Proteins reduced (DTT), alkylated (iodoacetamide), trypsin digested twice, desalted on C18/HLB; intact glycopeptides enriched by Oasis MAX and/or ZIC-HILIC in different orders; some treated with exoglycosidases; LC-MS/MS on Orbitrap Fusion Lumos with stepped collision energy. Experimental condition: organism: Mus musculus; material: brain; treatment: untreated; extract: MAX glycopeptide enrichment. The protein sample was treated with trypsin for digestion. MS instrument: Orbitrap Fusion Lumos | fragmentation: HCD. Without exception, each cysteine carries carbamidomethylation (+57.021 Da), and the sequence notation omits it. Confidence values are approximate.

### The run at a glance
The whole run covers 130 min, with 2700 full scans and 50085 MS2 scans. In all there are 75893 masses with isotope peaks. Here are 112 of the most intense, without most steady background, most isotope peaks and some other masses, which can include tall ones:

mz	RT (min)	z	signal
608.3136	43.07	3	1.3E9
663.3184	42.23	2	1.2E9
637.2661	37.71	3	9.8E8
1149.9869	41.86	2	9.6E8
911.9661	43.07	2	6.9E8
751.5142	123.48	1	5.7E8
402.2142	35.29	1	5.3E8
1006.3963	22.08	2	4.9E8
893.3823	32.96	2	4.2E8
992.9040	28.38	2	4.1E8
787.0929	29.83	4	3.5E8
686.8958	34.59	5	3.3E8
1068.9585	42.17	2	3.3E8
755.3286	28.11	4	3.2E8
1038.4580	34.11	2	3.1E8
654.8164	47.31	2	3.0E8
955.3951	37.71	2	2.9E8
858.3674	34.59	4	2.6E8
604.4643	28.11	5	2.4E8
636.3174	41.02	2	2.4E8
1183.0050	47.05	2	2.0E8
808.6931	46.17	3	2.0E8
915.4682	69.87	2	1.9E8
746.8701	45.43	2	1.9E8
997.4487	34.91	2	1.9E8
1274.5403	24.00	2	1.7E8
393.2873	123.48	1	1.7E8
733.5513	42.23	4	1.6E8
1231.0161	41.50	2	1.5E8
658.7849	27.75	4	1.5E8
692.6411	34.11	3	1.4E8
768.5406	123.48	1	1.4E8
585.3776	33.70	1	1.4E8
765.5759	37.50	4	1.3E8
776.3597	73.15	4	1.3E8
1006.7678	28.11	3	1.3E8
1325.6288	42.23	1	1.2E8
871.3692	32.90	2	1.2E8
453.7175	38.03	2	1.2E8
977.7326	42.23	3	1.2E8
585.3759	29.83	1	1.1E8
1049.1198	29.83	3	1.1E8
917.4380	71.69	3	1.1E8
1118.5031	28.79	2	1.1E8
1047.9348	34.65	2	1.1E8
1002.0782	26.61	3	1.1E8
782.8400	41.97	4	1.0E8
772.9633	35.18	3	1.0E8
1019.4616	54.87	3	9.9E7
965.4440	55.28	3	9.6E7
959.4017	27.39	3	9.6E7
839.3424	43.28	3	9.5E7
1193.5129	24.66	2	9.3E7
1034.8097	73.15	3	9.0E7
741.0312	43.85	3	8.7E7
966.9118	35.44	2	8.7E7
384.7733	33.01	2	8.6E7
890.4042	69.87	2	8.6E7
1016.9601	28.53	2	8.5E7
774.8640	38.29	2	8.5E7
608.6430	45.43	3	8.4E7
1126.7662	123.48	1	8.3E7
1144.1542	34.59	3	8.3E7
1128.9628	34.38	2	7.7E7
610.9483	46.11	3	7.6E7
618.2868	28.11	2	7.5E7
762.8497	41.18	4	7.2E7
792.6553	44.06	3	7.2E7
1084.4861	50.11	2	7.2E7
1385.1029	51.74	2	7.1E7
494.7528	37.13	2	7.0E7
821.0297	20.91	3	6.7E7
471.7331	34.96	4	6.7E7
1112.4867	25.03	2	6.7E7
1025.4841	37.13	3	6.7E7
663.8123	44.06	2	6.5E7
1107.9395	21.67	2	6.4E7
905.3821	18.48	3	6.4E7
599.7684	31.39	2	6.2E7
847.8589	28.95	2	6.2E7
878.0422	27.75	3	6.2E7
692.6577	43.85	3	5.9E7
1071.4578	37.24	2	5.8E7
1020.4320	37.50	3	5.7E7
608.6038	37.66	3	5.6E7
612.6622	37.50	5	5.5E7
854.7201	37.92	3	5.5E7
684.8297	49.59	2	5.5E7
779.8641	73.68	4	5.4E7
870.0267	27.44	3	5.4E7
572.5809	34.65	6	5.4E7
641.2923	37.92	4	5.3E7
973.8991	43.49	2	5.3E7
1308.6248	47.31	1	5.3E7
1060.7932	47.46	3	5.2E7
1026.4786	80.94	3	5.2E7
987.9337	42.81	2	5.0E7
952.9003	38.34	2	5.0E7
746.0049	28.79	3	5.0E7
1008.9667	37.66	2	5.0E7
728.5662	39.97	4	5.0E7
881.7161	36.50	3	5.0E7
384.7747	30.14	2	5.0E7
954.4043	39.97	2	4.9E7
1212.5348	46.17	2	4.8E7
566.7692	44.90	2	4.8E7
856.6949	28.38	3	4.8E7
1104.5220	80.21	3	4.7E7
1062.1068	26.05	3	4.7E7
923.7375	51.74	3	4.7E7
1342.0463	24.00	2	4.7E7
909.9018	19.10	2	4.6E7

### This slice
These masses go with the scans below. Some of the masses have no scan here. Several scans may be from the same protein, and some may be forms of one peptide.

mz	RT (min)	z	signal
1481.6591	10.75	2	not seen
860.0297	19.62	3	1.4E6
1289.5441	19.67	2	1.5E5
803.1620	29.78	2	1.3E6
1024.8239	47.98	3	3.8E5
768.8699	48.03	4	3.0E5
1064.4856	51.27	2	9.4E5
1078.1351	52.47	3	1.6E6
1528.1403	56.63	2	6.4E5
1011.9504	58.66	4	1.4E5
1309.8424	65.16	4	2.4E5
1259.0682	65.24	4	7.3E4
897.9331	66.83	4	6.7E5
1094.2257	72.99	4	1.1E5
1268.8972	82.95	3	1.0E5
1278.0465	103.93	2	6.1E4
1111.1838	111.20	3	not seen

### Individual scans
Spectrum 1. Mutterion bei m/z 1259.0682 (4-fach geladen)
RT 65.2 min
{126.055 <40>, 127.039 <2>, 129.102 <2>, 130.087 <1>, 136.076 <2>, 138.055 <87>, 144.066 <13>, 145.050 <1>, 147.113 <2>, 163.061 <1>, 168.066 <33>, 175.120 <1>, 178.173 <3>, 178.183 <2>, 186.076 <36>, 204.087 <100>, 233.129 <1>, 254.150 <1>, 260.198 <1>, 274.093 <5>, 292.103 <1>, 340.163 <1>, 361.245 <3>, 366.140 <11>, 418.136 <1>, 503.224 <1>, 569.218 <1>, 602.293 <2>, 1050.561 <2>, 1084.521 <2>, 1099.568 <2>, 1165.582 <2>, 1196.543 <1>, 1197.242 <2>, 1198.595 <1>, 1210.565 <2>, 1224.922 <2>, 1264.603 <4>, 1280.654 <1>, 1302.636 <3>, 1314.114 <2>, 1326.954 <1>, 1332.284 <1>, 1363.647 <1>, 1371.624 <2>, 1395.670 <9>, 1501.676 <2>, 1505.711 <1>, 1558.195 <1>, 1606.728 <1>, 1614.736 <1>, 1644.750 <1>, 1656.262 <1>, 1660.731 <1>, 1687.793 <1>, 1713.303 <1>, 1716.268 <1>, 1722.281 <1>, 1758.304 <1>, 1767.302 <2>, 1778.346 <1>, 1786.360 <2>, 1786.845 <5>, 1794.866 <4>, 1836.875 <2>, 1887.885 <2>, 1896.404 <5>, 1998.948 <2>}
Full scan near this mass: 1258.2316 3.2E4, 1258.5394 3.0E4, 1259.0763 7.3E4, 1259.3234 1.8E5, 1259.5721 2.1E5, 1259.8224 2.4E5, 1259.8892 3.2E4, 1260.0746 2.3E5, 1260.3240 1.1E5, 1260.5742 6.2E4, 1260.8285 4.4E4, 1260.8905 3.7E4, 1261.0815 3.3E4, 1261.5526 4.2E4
Best hit: YPNQVYYRPVDQYSNQNNFVHDCVNITIK, glycosylated (about 1445 Da of glycan, composition uncertain) 90%
Source protein: Major prion protein (Prnp, P04925)
Fragment matches: [(129.102, "y1-H2O"), (130.087, "y1-NH3"), (136.076, "imm(Y)"), (138.055, "HexNAc fragment"), (144.066, "HexNAc fragment"), (147.113, "y1"), (168.066, "HexNAc-2H2O"), (186.076, "HexNAc-H2O"), (204.087, "HexNAc"), (233.129, "a2"), (260.198, "y2"), (340.163, "int(PNQ)"), (361.245, "y3"), (366.140, "HexHexNAc"), (503.224, "b4"), (602.293, "b5"), (1084.521, "b8"), (1099.568, "y9"), (1264.603, "Y1+++"), (1280.654, "b10"), (1314.114, "b21++"), (1332.284, "Y2+++"), (1371.624, "b22++"), (1395.670, "b11"), (1505.711, "b12-H2O"), (1558.195, "b25++"), (1614.736, "b26++"), (1656.262, "b27-H2O++"), (1713.303, "y28++"), (1794.866, "Y0++"), (1887.885, "b15"), (1896.404, "Y1++")]

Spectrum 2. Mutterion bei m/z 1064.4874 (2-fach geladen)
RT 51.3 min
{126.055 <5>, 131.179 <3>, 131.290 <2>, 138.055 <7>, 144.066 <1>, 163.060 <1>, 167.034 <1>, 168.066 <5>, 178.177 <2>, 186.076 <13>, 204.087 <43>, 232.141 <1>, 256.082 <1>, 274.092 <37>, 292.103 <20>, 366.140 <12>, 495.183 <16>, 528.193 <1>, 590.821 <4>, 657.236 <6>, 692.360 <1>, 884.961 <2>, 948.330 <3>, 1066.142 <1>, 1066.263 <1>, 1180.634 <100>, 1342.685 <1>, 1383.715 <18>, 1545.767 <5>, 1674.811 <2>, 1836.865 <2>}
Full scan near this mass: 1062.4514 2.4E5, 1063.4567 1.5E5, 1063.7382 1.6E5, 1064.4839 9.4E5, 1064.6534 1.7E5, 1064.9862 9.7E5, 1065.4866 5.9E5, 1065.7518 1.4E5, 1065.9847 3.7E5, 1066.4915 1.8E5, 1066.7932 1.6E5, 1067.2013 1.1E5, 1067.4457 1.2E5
Best hit: no peptide assigned

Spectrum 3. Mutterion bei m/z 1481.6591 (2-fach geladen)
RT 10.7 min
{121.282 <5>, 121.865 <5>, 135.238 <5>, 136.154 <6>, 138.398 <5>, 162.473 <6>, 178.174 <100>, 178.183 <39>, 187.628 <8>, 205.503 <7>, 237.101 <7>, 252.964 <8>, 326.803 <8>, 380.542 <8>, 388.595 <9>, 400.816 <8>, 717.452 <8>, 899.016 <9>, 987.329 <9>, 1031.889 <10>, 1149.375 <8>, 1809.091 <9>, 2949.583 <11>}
Best hit: no reliable match

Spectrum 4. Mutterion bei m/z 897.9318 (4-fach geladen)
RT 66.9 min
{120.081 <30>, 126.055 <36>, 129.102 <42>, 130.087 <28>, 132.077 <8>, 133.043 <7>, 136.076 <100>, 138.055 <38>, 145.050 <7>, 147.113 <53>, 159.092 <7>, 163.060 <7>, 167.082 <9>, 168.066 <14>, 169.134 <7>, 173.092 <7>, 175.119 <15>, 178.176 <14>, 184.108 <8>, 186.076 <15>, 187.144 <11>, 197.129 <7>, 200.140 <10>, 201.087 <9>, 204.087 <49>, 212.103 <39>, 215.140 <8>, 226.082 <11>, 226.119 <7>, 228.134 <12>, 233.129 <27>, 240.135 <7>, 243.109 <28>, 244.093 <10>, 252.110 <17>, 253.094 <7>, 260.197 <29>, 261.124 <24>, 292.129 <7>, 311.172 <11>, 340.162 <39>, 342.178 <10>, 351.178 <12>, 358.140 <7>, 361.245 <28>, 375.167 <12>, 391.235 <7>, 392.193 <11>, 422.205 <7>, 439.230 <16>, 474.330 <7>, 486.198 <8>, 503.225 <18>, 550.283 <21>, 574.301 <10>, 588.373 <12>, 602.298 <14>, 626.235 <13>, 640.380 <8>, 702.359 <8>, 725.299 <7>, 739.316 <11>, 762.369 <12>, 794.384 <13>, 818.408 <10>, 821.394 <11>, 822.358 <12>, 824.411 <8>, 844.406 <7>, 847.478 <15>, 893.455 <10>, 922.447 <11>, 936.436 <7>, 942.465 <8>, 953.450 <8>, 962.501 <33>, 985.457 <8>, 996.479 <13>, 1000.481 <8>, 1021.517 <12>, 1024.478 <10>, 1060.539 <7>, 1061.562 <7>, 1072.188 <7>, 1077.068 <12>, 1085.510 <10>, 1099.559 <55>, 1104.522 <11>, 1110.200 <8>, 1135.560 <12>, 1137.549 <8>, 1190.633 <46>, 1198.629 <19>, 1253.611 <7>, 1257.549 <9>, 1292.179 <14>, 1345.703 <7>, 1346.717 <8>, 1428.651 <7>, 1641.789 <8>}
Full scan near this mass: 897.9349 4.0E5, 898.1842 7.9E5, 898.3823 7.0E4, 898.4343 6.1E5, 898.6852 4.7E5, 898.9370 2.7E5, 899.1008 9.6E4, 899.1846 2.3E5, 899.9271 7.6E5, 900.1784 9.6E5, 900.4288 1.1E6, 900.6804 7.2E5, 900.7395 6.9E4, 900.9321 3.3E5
Best hit: YPNQVYYRPVDQYSNQNNFVHDCVNITIK 99%
Source protein: Major prion protein (Prnp, P04925)
Fragment matches: [(120.081, "imm(F)"), (129.102, "y1-H2O"), (130.087, "y1-NH3"), (133.043, "imm(C(cam))"), (136.076, "imm(Y)"), (147.113, "y1"), (169.134, "int(PV-CO)"), (184.108, "int(PN-CO)"), (187.144, "int(IT-CO)"), (197.129, "int(PV)"), (200.140, "int(QV-CO)"), (212.103, "int(PN)"), (215.140, "int(IT)"), (228.134, "int(QV)"), (233.129, "a2"), (243.109, "int(NQ)"), (244.093, "int(DQ)"), (253.094, "int(HD)"), (260.197, "y2"), (261.124, "b2"), (292.129, "int(QY)"), (340.162, "int(PNQ)"), (342.178, "int(NQV)"), (358.140, "b3-NH3"), (361.245, "y3"), (375.167, "b3"), (439.230, "int(PNQV)"), (474.330, "y4"), (486.198, "b4-NH3"), (503.225, "b4"), (550.283, "y9++"), (574.301, "a5"), (588.373, "y5"), (602.298, "b5"), (762.369, "b12++"), (847.478, "y7"), (962.501, "y8"), (996.479, "y24+++"), (1072.188, "y26+++"), (1099.559, "y9"), (1110.200, "y27+++"), (1198.629, "y10"), (1345.703, "y11")]
Likely interfering peptide: NHVVDISDSGLITIAGGK, 2+, precursor 898.49. Ions: b2 252.110, b3 351.178, b10 1024.478, b11 1137.549, y14 1346.717

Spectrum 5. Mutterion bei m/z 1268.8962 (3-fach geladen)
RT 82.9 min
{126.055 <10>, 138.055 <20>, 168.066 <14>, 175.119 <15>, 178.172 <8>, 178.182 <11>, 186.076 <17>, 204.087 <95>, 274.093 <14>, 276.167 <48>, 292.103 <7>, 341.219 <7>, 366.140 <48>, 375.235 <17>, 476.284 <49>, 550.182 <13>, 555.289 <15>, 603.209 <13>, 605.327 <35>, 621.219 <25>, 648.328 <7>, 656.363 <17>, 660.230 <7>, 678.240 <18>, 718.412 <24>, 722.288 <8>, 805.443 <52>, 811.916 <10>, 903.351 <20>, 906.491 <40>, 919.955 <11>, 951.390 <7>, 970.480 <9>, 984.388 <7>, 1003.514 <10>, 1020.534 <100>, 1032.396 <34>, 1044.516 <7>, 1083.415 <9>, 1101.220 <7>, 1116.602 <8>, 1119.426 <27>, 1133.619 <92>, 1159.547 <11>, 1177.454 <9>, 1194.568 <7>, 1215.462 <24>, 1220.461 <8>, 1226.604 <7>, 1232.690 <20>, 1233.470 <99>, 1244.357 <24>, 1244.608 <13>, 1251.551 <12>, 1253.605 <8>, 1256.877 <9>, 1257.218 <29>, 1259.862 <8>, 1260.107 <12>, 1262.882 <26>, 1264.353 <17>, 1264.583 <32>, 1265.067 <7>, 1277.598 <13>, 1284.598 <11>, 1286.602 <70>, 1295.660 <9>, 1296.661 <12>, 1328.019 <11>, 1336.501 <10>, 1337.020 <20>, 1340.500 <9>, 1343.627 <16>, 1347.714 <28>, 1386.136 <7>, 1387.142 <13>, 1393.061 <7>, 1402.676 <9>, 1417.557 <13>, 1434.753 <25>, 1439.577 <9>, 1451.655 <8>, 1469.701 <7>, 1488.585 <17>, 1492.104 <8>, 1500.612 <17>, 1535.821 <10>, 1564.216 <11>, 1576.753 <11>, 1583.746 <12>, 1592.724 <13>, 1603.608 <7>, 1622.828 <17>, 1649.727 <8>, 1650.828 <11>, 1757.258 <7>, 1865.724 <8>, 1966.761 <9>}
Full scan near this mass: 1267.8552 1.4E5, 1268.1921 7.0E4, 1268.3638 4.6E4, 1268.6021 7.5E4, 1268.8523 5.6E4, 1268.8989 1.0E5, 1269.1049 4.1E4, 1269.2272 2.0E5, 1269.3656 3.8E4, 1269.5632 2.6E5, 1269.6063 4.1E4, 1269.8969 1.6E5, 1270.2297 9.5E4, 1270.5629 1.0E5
Best hit: SMSEDAGPQESNPSADDFTSESTSDVLNTSLETVTR 99%
Source protein: Late secretory pathway protein AVL9 homolog (Avl9, Q80U56)
Fragment matches: [(175.119, "y1"), (276.167, "y2"), (375.235, "y3"), (476.284, "y4"), (550.182, "b5"), (603.209, "b6-H2O"), (605.327, "y5"), (621.219, "b6"), (660.230, "b7-H2O"), (678.240, "b7"), (718.412, "y6"), (805.443, "y7"), (811.916, "y15++"), (903.351, "b9"), (906.491, "y8"), (919.955, "y17++"), (970.480, "y18++"), (1003.514, "y9-NH3"), (1020.534, "y9"), (1032.396, "b10"), (1116.602, "y10-NH3"), (1119.426, "b11"), (1133.619, "y10"), (1194.568, "y22++"), (1215.462, "b12-H2O"), (1232.690, "y11"), (1233.470, "b12"), (1262.882, "p-H2O+++"), (1277.598, "y24-H2O++"), (1286.602, "y24++"), (1343.627, "y25++"), (1347.714, "y12"), (1387.142, "y26++"), (1417.557, "b14"), (1434.753, "y13"), (1451.655, "y27++"), (1488.585, "b15"), (1564.216, "y29++"), (1592.724, "y30++"), (1603.608, "b16"), (1622.828, "y15"), (1865.724, "b18"), (1966.761, "b19")]

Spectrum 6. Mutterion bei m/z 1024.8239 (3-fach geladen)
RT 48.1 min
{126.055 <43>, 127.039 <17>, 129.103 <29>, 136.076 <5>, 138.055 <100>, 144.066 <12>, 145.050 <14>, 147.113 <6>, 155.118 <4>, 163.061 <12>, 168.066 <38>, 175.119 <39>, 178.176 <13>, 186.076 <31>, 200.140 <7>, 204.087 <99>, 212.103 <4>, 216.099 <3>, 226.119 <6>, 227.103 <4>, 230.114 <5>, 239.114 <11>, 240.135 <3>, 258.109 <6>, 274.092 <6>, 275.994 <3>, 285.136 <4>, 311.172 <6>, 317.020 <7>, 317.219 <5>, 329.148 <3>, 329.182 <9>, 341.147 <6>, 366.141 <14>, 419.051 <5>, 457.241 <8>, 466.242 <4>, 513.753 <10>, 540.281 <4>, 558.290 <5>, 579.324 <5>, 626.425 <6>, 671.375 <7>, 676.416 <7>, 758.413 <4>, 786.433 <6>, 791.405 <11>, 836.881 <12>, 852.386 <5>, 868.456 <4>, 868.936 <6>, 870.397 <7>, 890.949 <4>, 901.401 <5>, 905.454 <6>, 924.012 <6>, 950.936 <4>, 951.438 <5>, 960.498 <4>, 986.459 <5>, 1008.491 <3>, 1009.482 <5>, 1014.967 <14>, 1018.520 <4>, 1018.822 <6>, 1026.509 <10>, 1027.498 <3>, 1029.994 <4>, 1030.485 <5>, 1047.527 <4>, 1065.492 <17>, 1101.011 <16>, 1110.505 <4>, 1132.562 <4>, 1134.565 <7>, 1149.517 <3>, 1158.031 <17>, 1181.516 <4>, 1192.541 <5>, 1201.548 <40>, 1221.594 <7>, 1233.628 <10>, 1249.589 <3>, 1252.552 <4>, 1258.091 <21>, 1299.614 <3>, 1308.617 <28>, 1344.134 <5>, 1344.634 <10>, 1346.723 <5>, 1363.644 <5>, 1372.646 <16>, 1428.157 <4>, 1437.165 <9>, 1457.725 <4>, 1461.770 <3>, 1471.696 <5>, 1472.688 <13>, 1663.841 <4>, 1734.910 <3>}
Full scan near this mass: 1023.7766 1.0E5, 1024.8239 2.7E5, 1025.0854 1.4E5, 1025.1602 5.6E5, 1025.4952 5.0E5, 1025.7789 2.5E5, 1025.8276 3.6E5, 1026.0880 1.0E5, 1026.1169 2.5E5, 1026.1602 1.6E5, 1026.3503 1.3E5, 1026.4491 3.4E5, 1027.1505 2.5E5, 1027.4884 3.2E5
Best hit: KAEGATLSNATGAVESTSQAGDRGSVSSYDR 99%
Source protein: Protein kinase C and casein kinase substrate in neurons protein 1 (Pacsin1, Q61644)
Fragment matches: [(136.076, "imm(Y)"), (175.119, "y1"), (200.140, "b2"), (212.103, "int(GAT-H2O)"), (230.114, "int(GAT)"), (258.109, "int(AEG)"), (311.172, "b3-H2O"), (329.148, "int(AEGA)"), (329.182, "b3"), (457.241, "b5"), (513.753, "y9++"), (540.281, "b6-H2O"), (558.290, "b6"), (671.375, "b7"), (758.413, "b8"), (836.881, "y16++"), (852.386, "y8-H2O"), (870.397, "y8"), (901.401, "y17++"), (950.936, "y18++"), (951.438, "y18++ M+1"), (986.459, "y19++"), (1008.491, "y9-H2O"), (1009.482, "y9-NH3"), (1014.967, "y20++"), (1018.822, "p-H2O+++"), (1026.509, "y9"), (1027.498, "b11-NH3"), (1065.492, "y21++"), (1101.011, "y22++"), (1149.517, "y23-NH3++"), (1158.031, "y23++"), (1181.516, "y11-NH3"), (1192.541, "y24-H2O++"), (1201.548, "y24++"), (1252.552, "y12-NH3"), (1258.091, "y25++"), (1299.614, "y26-H2O++"), (1308.617, "y26++"), (1344.134, "y27++"), (1344.634, "y27++ M+1"), (1363.644, "y28-H2O++"), (1372.646, "y28++"), (1428.157, "y29-H2O++"), (1437.165, "y29++"), (1472.688, "y30++")]

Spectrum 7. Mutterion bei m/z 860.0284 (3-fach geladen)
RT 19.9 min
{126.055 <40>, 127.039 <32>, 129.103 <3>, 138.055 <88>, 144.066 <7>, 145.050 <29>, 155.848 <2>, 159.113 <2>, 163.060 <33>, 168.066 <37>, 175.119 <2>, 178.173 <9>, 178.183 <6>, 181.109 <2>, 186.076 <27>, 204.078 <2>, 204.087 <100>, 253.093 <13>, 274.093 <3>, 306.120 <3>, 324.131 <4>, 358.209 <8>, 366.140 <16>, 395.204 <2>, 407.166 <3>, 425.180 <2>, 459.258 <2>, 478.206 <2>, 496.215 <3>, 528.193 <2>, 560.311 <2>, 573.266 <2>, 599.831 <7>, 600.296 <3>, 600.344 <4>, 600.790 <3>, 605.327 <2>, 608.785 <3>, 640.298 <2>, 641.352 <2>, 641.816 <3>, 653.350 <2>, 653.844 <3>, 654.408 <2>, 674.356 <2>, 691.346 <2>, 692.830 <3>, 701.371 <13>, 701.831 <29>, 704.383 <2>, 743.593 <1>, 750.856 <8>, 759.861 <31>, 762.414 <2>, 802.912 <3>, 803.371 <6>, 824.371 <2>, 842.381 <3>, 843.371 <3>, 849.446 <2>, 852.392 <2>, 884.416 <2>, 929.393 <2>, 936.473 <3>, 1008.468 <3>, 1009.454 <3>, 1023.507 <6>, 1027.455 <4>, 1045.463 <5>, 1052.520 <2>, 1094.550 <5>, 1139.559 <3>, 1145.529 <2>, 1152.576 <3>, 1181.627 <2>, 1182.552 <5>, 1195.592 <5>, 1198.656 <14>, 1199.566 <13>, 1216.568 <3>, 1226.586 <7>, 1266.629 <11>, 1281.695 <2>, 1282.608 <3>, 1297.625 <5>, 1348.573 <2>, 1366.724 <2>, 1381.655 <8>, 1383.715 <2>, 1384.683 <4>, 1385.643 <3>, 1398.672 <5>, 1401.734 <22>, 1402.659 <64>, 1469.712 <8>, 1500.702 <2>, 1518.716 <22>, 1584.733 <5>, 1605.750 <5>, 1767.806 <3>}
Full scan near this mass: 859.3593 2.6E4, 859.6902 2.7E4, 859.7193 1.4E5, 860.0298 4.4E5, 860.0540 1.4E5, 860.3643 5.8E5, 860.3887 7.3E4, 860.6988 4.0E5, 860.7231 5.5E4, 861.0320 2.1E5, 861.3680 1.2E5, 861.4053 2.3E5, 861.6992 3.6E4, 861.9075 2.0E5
Best hit: SVAHNMTTPNK plus an N-glycan near 1378 Da; its composition is open 90%
Source protein: Gamma-aminobutyric acid receptor subunit alpha-3 (Gabra3, P26049)
Fragment matches: [(129.103, "y1-H2O"), (138.055, "HexNAc fragment"), (144.066, "HexNAc fragment"), (159.113, "a2"), (168.066, "HexNAc-2H2O"), (186.076, "HexNAc-H2O"), (204.087, "HexNAc"), (358.209, "y3"), (366.140, "HexHexNAc"), (395.204, "b4"), (459.258, "y4"), (528.193, "Hex2HexNAc"), (560.311, "y5"), (600.296, "Y0++"), (691.346, "y6"), (701.831, "Y1++"), (803.371, "Y2++"), (824.371, "b8-H2O"), (842.381, "b8"), (1094.550, "y10-H2O"), (1402.659, "Y1"), (1605.750, "Y2"), (1767.806, "Y3")]

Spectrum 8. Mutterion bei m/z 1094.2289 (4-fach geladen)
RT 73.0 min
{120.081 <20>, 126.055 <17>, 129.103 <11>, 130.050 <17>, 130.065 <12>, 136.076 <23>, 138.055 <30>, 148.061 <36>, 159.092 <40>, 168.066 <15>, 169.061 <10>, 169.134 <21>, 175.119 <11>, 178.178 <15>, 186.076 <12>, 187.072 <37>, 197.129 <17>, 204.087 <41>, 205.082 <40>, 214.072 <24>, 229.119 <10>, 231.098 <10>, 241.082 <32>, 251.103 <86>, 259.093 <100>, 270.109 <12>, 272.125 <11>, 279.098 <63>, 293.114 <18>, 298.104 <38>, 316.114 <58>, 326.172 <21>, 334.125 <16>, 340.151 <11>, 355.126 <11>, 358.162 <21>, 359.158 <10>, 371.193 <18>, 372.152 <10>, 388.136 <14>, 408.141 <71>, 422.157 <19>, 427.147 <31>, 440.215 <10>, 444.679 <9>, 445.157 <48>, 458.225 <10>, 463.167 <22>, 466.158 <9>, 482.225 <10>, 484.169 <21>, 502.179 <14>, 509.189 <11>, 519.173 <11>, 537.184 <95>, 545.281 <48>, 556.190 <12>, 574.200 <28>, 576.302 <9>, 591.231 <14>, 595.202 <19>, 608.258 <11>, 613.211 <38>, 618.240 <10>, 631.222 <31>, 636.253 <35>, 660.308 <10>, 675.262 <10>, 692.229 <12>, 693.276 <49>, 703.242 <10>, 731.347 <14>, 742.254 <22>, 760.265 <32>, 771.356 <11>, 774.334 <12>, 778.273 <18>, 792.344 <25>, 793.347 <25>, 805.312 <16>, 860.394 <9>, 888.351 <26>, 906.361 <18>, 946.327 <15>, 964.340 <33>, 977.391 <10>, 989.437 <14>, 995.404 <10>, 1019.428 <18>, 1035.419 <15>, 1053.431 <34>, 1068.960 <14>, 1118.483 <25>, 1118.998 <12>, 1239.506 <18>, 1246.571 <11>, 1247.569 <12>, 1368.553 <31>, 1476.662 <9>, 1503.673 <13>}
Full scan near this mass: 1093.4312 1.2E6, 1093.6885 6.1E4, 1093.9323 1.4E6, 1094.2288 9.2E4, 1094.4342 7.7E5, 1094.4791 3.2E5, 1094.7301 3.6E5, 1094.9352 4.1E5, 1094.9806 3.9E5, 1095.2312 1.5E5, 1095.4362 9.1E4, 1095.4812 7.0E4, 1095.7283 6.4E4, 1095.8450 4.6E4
Best hit: HYCACLTFWEPVESTQEVVCTDNATEKEEEADGGGQAR 90%
Source protein: Myotubularin-related protein 5 (Sbf1, Q6ZPE2)
Fragment matches: [(120.081, "imm(F)"), (136.076, "imm(Y)"), (159.092, "imm(W)"), (175.119, "y1"), (298.104, "int(EAD-H2O)"), (316.114, "int(EAD)"), (326.172, "int(EPV)"), (359.158, "int(TQE)"), (388.136, "int(EEE)"), (444.679, "b7-H2O++"), (445.157, "int(EEAD)"), (458.225, "int(TQEV)"), (545.281, "y6"), (660.308, "y7"), (692.229, "b5"), (731.347, "y8"), (805.312, "b6"), (860.394, "y9"), (888.351, "b7-H2O"), (906.361, "b7"), (989.437, "y10"), (1019.428, "y19++"), (1035.419, "b8-H2O"), (1053.431, "b8"), (1068.960, "y20++"), (1118.483, "y11"), (1239.506, "b9"), (1246.571, "y12"), (1247.569, "y12 M+1"), (1368.553, "b10"), (1476.662, "y14"), (1503.673, "y28++")]

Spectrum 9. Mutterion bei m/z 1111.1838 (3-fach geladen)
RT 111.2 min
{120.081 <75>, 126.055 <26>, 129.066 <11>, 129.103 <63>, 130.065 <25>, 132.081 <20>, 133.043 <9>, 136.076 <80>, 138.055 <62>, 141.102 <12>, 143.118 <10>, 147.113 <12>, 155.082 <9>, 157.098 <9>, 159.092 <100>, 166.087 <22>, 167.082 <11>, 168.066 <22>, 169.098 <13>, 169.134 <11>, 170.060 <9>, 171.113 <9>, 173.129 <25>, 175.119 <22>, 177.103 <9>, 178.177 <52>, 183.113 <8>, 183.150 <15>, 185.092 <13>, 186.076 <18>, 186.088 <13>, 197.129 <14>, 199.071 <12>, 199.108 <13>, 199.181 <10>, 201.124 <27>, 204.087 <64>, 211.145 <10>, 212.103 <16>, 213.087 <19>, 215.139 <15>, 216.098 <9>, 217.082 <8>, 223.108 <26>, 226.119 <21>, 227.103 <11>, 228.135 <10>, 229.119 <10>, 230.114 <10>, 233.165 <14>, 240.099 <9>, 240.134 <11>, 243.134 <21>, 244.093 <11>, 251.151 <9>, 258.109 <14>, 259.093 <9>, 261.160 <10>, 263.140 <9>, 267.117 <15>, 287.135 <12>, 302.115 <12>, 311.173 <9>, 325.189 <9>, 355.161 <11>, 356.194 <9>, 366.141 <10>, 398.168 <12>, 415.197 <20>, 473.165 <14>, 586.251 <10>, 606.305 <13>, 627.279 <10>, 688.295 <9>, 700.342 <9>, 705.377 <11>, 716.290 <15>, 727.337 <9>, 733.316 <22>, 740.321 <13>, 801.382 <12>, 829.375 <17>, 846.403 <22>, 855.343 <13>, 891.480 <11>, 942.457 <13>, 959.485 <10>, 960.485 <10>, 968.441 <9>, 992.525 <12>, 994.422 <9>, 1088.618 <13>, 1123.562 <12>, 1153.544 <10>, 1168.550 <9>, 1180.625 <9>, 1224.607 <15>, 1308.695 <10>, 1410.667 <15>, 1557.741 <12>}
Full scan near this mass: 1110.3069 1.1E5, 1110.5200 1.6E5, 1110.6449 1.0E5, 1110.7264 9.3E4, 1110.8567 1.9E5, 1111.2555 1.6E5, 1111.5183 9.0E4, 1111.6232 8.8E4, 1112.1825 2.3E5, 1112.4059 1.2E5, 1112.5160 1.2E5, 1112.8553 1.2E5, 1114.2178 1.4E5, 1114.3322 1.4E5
Best hit: IEELTCGGMVEQVQEAFGETMTSVVSLCAR 90%
Source protein: HECT domain E3 ubiquitin protein ligase 4 (Hectd4, E9Q2E4)
Fragment matches: [(120.081, "imm(F)"), (133.043, "imm(C(cam))"), (175.119, "y1"), (215.139, "a2"), (243.134, "b2"), (606.305, "y5"), (705.377, "y6"), (891.480, "y8"), (992.525, "y9"), (1123.562, "y10"), (1224.607, "y11"), (1410.667, "y13"), (1557.741, "y14")]

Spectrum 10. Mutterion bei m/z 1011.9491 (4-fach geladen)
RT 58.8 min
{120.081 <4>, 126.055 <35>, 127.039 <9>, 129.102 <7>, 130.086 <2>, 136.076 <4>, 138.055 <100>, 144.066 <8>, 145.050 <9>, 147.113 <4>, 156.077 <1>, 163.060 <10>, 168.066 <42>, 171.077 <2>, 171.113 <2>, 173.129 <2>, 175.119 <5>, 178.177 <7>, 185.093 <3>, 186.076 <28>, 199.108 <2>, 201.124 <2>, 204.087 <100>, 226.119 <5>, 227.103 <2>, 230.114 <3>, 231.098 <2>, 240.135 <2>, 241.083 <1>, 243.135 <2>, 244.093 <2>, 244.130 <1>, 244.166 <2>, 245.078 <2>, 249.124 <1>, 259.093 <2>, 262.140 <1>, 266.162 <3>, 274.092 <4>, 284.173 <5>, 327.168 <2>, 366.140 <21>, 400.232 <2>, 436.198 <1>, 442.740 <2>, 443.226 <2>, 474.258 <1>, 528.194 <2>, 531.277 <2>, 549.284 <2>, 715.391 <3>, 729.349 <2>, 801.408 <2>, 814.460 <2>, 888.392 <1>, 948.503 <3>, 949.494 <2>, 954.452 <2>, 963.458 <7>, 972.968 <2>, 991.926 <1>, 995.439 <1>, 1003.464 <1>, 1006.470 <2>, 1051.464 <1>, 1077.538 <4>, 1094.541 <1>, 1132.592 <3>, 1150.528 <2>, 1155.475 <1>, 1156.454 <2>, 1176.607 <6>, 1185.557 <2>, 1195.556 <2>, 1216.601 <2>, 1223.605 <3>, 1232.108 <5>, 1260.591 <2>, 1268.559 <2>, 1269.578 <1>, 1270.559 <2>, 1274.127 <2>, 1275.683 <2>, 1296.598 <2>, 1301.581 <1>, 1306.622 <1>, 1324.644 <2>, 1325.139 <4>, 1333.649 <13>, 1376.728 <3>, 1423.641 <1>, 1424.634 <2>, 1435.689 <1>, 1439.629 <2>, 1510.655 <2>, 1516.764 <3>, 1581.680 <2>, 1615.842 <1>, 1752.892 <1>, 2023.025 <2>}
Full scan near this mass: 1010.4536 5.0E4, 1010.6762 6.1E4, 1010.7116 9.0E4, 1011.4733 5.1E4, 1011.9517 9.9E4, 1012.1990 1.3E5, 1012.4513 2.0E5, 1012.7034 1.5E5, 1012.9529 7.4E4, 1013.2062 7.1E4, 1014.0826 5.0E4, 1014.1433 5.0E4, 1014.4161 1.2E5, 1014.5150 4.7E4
Best hit: FQN(+1581.56)SSFHVNSETGTLVFNAVHK 90%
Source protein: Junctional adhesion molecule C (Jam3, Q9D8B7)
Fragment matches: [(120.081, "imm(F)"), (129.102, "y1-H2O"), (130.086, "y1-NH3"), (138.055, "HexNAc fragment"), (144.066, "HexNAc fragment"), (147.113, "y1"), (168.066, "HexNAc-2H2O"), (171.113, "int(AV)"), (186.076, "HexNAc-H2O"), (204.087, "HexNAc"), (231.098, "int(ET)"), (266.162, "y2-H2O"), (284.173, "y2"), (366.140, "HexHexNAc"), (528.194, "Hex2HexNAc"), (715.391, "y6"), (814.460, "y7"), (1094.541, "y20++"), (1150.528, "b21-NH3++"), (1232.108, "Y0++"), (1333.649, "Y1++"), (1516.764, "y14"), (1615.842, "y15"), (1752.892, "y16")]

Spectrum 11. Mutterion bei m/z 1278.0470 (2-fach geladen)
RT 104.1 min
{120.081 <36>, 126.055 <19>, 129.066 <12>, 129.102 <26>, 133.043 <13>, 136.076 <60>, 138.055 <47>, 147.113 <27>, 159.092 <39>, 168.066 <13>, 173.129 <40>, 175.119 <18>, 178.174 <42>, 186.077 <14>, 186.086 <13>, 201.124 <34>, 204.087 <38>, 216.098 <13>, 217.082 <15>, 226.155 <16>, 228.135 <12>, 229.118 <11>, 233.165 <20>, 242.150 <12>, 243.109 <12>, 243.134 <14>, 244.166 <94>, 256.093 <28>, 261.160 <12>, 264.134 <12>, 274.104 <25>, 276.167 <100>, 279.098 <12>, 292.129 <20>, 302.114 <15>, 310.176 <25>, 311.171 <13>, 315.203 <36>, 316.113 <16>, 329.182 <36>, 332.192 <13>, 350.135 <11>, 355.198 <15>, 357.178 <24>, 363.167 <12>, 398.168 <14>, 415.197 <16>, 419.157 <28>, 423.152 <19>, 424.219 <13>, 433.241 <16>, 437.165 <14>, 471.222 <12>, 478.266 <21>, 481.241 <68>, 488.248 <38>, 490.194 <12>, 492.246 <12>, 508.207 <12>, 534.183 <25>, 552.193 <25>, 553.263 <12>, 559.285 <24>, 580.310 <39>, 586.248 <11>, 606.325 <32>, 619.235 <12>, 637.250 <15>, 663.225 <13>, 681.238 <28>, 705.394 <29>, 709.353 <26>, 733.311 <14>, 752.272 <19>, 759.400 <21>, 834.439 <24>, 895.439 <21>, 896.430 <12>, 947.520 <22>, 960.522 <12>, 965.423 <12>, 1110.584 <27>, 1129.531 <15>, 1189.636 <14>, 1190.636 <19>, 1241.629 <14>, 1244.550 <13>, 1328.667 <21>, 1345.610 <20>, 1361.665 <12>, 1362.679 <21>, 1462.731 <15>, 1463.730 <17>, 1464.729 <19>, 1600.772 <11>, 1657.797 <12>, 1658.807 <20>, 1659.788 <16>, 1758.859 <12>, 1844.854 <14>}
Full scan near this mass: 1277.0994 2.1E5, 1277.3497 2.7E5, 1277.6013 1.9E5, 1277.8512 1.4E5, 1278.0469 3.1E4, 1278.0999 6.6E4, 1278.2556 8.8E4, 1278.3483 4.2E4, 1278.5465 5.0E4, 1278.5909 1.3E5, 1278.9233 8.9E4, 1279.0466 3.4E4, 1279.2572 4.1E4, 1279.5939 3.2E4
Best hit: (+42.01)-SGSYDEASEEITDSFWEVGNYK 99%
Source protein: Protein kinase C and casein kinase substrate in neurons protein 1 (Pacsin1, Q61644)
Fragment matches: [(120.081, "imm(F)"), (129.102, "y1-H2O"), (136.076, "imm(Y)"), (147.113, "y1"), (159.092, "imm(W)"), (256.093, "b3-H2O"), (274.104, "b3"), (310.176, "y2"), (316.113, "int(DEA)"), (350.135, "int(DSF)"), (415.197, "int(WEV)"), (419.157, "b4-H2O"), (423.152, "int(GSYD)"), (424.219, "y3"), (437.165, "b4"), (481.241, "y4"), (534.183, "b5-H2O"), (552.193, "b5"), (580.310, "y5"), (663.225, "b6-H2O"), (681.238, "b6"), (709.353, "y6"), (752.272, "b7"), (895.439, "y7"), (1129.531, "y9"), (1244.550, "y10"), (1345.610, "y11")]
Likely interfering peptide: SIQYTDAGEYICTASNTIGQDSQSMYLEVQYAPK, 3+, precursor 1277.92. Ions: b2 201.124, y2 244.166, y3 315.203, b3 329.182, y4 478.266, b4 492.246, y5 606.325, y6 705.394, y7 834.439, y8 947.520, b9 965.423, y9 1110.584, y10 1241.629

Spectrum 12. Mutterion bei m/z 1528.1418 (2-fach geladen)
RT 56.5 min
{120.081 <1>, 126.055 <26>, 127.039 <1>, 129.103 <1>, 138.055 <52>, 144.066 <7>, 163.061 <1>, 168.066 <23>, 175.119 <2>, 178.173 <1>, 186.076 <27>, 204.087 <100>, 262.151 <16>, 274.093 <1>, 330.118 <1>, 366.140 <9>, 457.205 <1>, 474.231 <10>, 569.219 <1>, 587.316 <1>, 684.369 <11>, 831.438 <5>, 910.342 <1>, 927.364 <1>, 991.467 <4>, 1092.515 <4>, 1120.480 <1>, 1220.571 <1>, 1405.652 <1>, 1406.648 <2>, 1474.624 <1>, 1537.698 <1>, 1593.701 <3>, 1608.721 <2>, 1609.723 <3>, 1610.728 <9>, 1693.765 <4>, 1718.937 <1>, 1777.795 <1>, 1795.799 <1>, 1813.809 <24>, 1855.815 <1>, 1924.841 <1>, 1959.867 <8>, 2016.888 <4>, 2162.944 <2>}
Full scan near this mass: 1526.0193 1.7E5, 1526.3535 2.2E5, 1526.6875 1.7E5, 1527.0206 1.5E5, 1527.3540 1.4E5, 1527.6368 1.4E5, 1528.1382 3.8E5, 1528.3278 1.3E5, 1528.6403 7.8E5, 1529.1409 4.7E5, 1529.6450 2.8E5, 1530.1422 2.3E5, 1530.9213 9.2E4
Best hit: FEN(+1444.53)QTCFPLPDSR 90%
Source protein: Versican core protein (Vcan, Q62059)
Fragment matches: [(120.081, "imm(F)"), (138.055, "HexNAc fragment"), (144.066, "HexNAc fragment"), (168.066, "HexNAc-2H2O"), (175.119, "y1"), (186.076, "HexNAc-H2O"), (204.087, "HexNAc"), (262.151, "y2"), (366.140, "HexHexNAc"), (457.205, "y4-NH3"), (474.231, "y4"), (587.316, "y5"), (684.369, "y6"), (831.438, "y7"), (910.342, "b7-NH3"), (927.364, "b7"), (991.467, "y8"), (1092.515, "y9"), (1120.480, "b9-NH3"), (1220.571, "y10"), (1610.728, "Y0"), (1813.809, "Y1"), (1959.867, "Y1+Fuc"), (2016.888, "Y2"), (2162.944, "Y2+Fuc")]

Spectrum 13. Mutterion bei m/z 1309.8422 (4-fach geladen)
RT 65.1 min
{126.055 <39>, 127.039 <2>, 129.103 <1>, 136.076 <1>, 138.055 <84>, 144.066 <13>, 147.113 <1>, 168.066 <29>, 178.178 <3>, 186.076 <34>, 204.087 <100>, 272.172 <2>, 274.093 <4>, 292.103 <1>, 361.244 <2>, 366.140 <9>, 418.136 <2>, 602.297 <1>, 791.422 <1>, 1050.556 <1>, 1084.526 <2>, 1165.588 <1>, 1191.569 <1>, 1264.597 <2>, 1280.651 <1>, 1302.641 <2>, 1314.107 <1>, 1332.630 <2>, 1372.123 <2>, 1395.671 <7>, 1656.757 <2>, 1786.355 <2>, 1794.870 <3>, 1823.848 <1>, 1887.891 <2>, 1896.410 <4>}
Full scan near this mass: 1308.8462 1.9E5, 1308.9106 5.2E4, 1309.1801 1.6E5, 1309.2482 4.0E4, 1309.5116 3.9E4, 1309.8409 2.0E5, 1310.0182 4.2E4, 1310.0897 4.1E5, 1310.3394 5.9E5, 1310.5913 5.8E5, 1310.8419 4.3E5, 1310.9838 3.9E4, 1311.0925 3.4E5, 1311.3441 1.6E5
Best hit: YPNQVYYRPVDQYSNQNNFVHDCVNITIK with an N-glycan of about 1648 Da, composition not settled 90%
Source protein: Major prion protein (Prnp, P04925)
Fragment matches: [(129.103, "y1-H2O"), (136.076, "imm(Y)"), (138.055, "HexNAc fragment"), (144.066, "HexNAc fragment"), (147.113, "y1"), (168.066, "HexNAc-2H2O"), (186.076, "HexNAc-H2O"), (204.087, "HexNAc"), (361.244, "y3"), (366.140, "HexHexNAc"), (602.297, "b5"), (1084.526, "b8"), (1264.597, "Y1+++"), (1280.651, "b10"), (1314.107, "b21++"), (1395.671, "b11"), (1656.757, "b27-NH3++"), (1794.870, "Y0++"), (1887.891, "b15"), (1896.410, "Y1++")]

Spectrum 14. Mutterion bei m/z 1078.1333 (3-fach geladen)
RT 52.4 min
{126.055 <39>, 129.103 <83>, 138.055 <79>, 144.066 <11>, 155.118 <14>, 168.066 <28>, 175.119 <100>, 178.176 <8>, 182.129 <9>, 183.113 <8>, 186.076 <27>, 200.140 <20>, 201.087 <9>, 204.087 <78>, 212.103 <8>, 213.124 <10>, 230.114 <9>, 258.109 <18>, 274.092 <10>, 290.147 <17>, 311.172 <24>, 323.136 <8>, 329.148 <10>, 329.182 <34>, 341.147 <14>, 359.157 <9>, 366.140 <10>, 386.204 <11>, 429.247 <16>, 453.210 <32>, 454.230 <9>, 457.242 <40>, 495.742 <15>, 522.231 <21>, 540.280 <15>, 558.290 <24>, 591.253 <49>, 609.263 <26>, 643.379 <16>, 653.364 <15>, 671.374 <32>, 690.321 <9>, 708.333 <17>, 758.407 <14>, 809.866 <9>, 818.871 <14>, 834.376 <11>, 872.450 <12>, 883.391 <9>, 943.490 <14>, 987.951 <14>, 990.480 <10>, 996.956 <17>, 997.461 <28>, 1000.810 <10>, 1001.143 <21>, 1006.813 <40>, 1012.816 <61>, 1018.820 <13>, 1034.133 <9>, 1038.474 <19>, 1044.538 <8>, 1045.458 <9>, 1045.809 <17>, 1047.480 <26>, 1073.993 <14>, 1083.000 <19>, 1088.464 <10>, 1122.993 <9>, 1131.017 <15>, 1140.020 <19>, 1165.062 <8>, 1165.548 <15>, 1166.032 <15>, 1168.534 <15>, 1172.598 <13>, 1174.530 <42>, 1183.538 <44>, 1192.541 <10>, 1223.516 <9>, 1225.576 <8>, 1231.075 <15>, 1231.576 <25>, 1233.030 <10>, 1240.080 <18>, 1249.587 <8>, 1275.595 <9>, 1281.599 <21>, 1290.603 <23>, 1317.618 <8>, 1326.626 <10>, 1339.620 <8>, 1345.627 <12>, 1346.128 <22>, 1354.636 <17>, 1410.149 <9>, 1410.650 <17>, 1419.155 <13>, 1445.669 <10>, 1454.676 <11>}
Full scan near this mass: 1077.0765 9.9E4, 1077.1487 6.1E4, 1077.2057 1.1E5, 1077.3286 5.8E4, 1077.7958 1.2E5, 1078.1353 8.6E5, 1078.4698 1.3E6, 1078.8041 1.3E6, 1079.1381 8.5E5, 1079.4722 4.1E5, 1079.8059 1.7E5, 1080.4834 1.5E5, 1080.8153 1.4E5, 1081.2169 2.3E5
Best hit: KAEGATLSNATGAVESTSQAGDRGS(+79.97)VSS(+79.97)YDR 35%; alternatively KAEGATLSNATGAVESTS(+79.97)QAGDRGSVSS(+79.97)YDR 30%; alternatively KAEGATLSNATGAVES(+79.97)TSQAGDRGSVSS(+79.97)YDR 20%; alternatively KAEGATLSNATGAVEST(+79.97)SQAGDRGSVSS(+79.97)YDR 5%
These differ only in where the modification sits.
Source protein: Protein kinase C and casein kinase substrate in neurons protein 1 (Pacsin1, Q61644)
Fragment matches under the best match: [(175.119, "y1"), (182.129, "b2-H2O"), (183.113, "b2-NH3"), (200.140, "b2"), (212.103, "int(GAT-H2O)"), (230.114, "int(GAT)"), (258.109, "int(AEG)"), (290.147, "y2"), (311.172, "b3-H2O"), (329.148, "int(AEGA)"), (329.182, "b3"), (359.157, "int(EGAT)"), (386.204, "b4"), (429.247, "a5"), (453.210, "y3"), (457.242, "b5"), (522.231, "y4-H3PO4"), (540.280, "b6-H2O"), (558.290, "b6"), (609.263, "y5-H3PO4"), (643.379, "a7"), (653.364, "b7-H2O"), (671.374, "b7"), (708.333, "y6-H3PO4"), (758.407, "b8"), (872.450, "b9"), (943.490, "b10"), (1044.538, "b11"), (1088.464, "y9-H3PO4"), (1165.062, "b25-H3PO4++"), (1172.598, "b13")]

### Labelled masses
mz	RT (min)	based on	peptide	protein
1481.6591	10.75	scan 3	unknown	-
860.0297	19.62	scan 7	SVAHNMTTPNK, glycosylated (about 1378 Da of glycan, composition uncertain)	Gabra3
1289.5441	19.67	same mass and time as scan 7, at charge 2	SVAHNMTTPNK carrying about 1378 Da of N-glycan of unsettled composition	Gabra3
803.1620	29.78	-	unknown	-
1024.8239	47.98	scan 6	KAEGATLSNATGAVESTSQAGDRGSVSSYDR	Pacsin1
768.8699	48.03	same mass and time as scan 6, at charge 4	KAEGATLSNATGAVESTSQAGDRGSVSSYDR	Pacsin1
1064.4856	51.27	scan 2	unknown	-
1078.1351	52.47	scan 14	KAEGATLSNATGAVESTSQAGDRGS(+79.97)VSS(+79.97)YDR (site uncertain)	Pacsin1
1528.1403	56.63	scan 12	FEN(+1444.53)QTCFPLPDSR	Vcan
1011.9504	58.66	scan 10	FQN(+1581.56)SSFHVNSETGTLVFNAVHK	Jam3
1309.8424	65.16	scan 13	YPNQVYYRPVDQYSNQNNFVHDCVNITIK plus an N-glycan near 1648 Da; its composition is open	Prnp
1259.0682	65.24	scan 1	YPNQVYYRPVDQYSNQNNFVHDCVNITIK with an N-glycan of about 1445 Da, composition not settled	Prnp
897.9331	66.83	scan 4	YPNQVYYRPVDQYSNQNNFVHDCVNITIK	Prnp
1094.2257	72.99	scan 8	HYCACLTFWEPVESTQEVVCTDNATEKEEEADGGGQAR	Sbf1
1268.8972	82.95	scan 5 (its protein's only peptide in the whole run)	SMSEDAGPQESNPSADDFTSESTSDVLNTSLETVTR	Avl9 (rests on one peptide)
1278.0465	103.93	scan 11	(+42.01)-SGSYDEASEEITDSFWEVGNYK	Pacsin1
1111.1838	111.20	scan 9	IEELTCGGMVEQVQEAFGETMTSVVSLCAR	Hectd4

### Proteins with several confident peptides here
- Scans 6, 11 and 14: 2 peptides of Protein kinase C and casein kinase substrate in neurons protein 1 (Pacsin1, Q61644). These scans cover residues 2-23 and 319-349 of its 441 residues.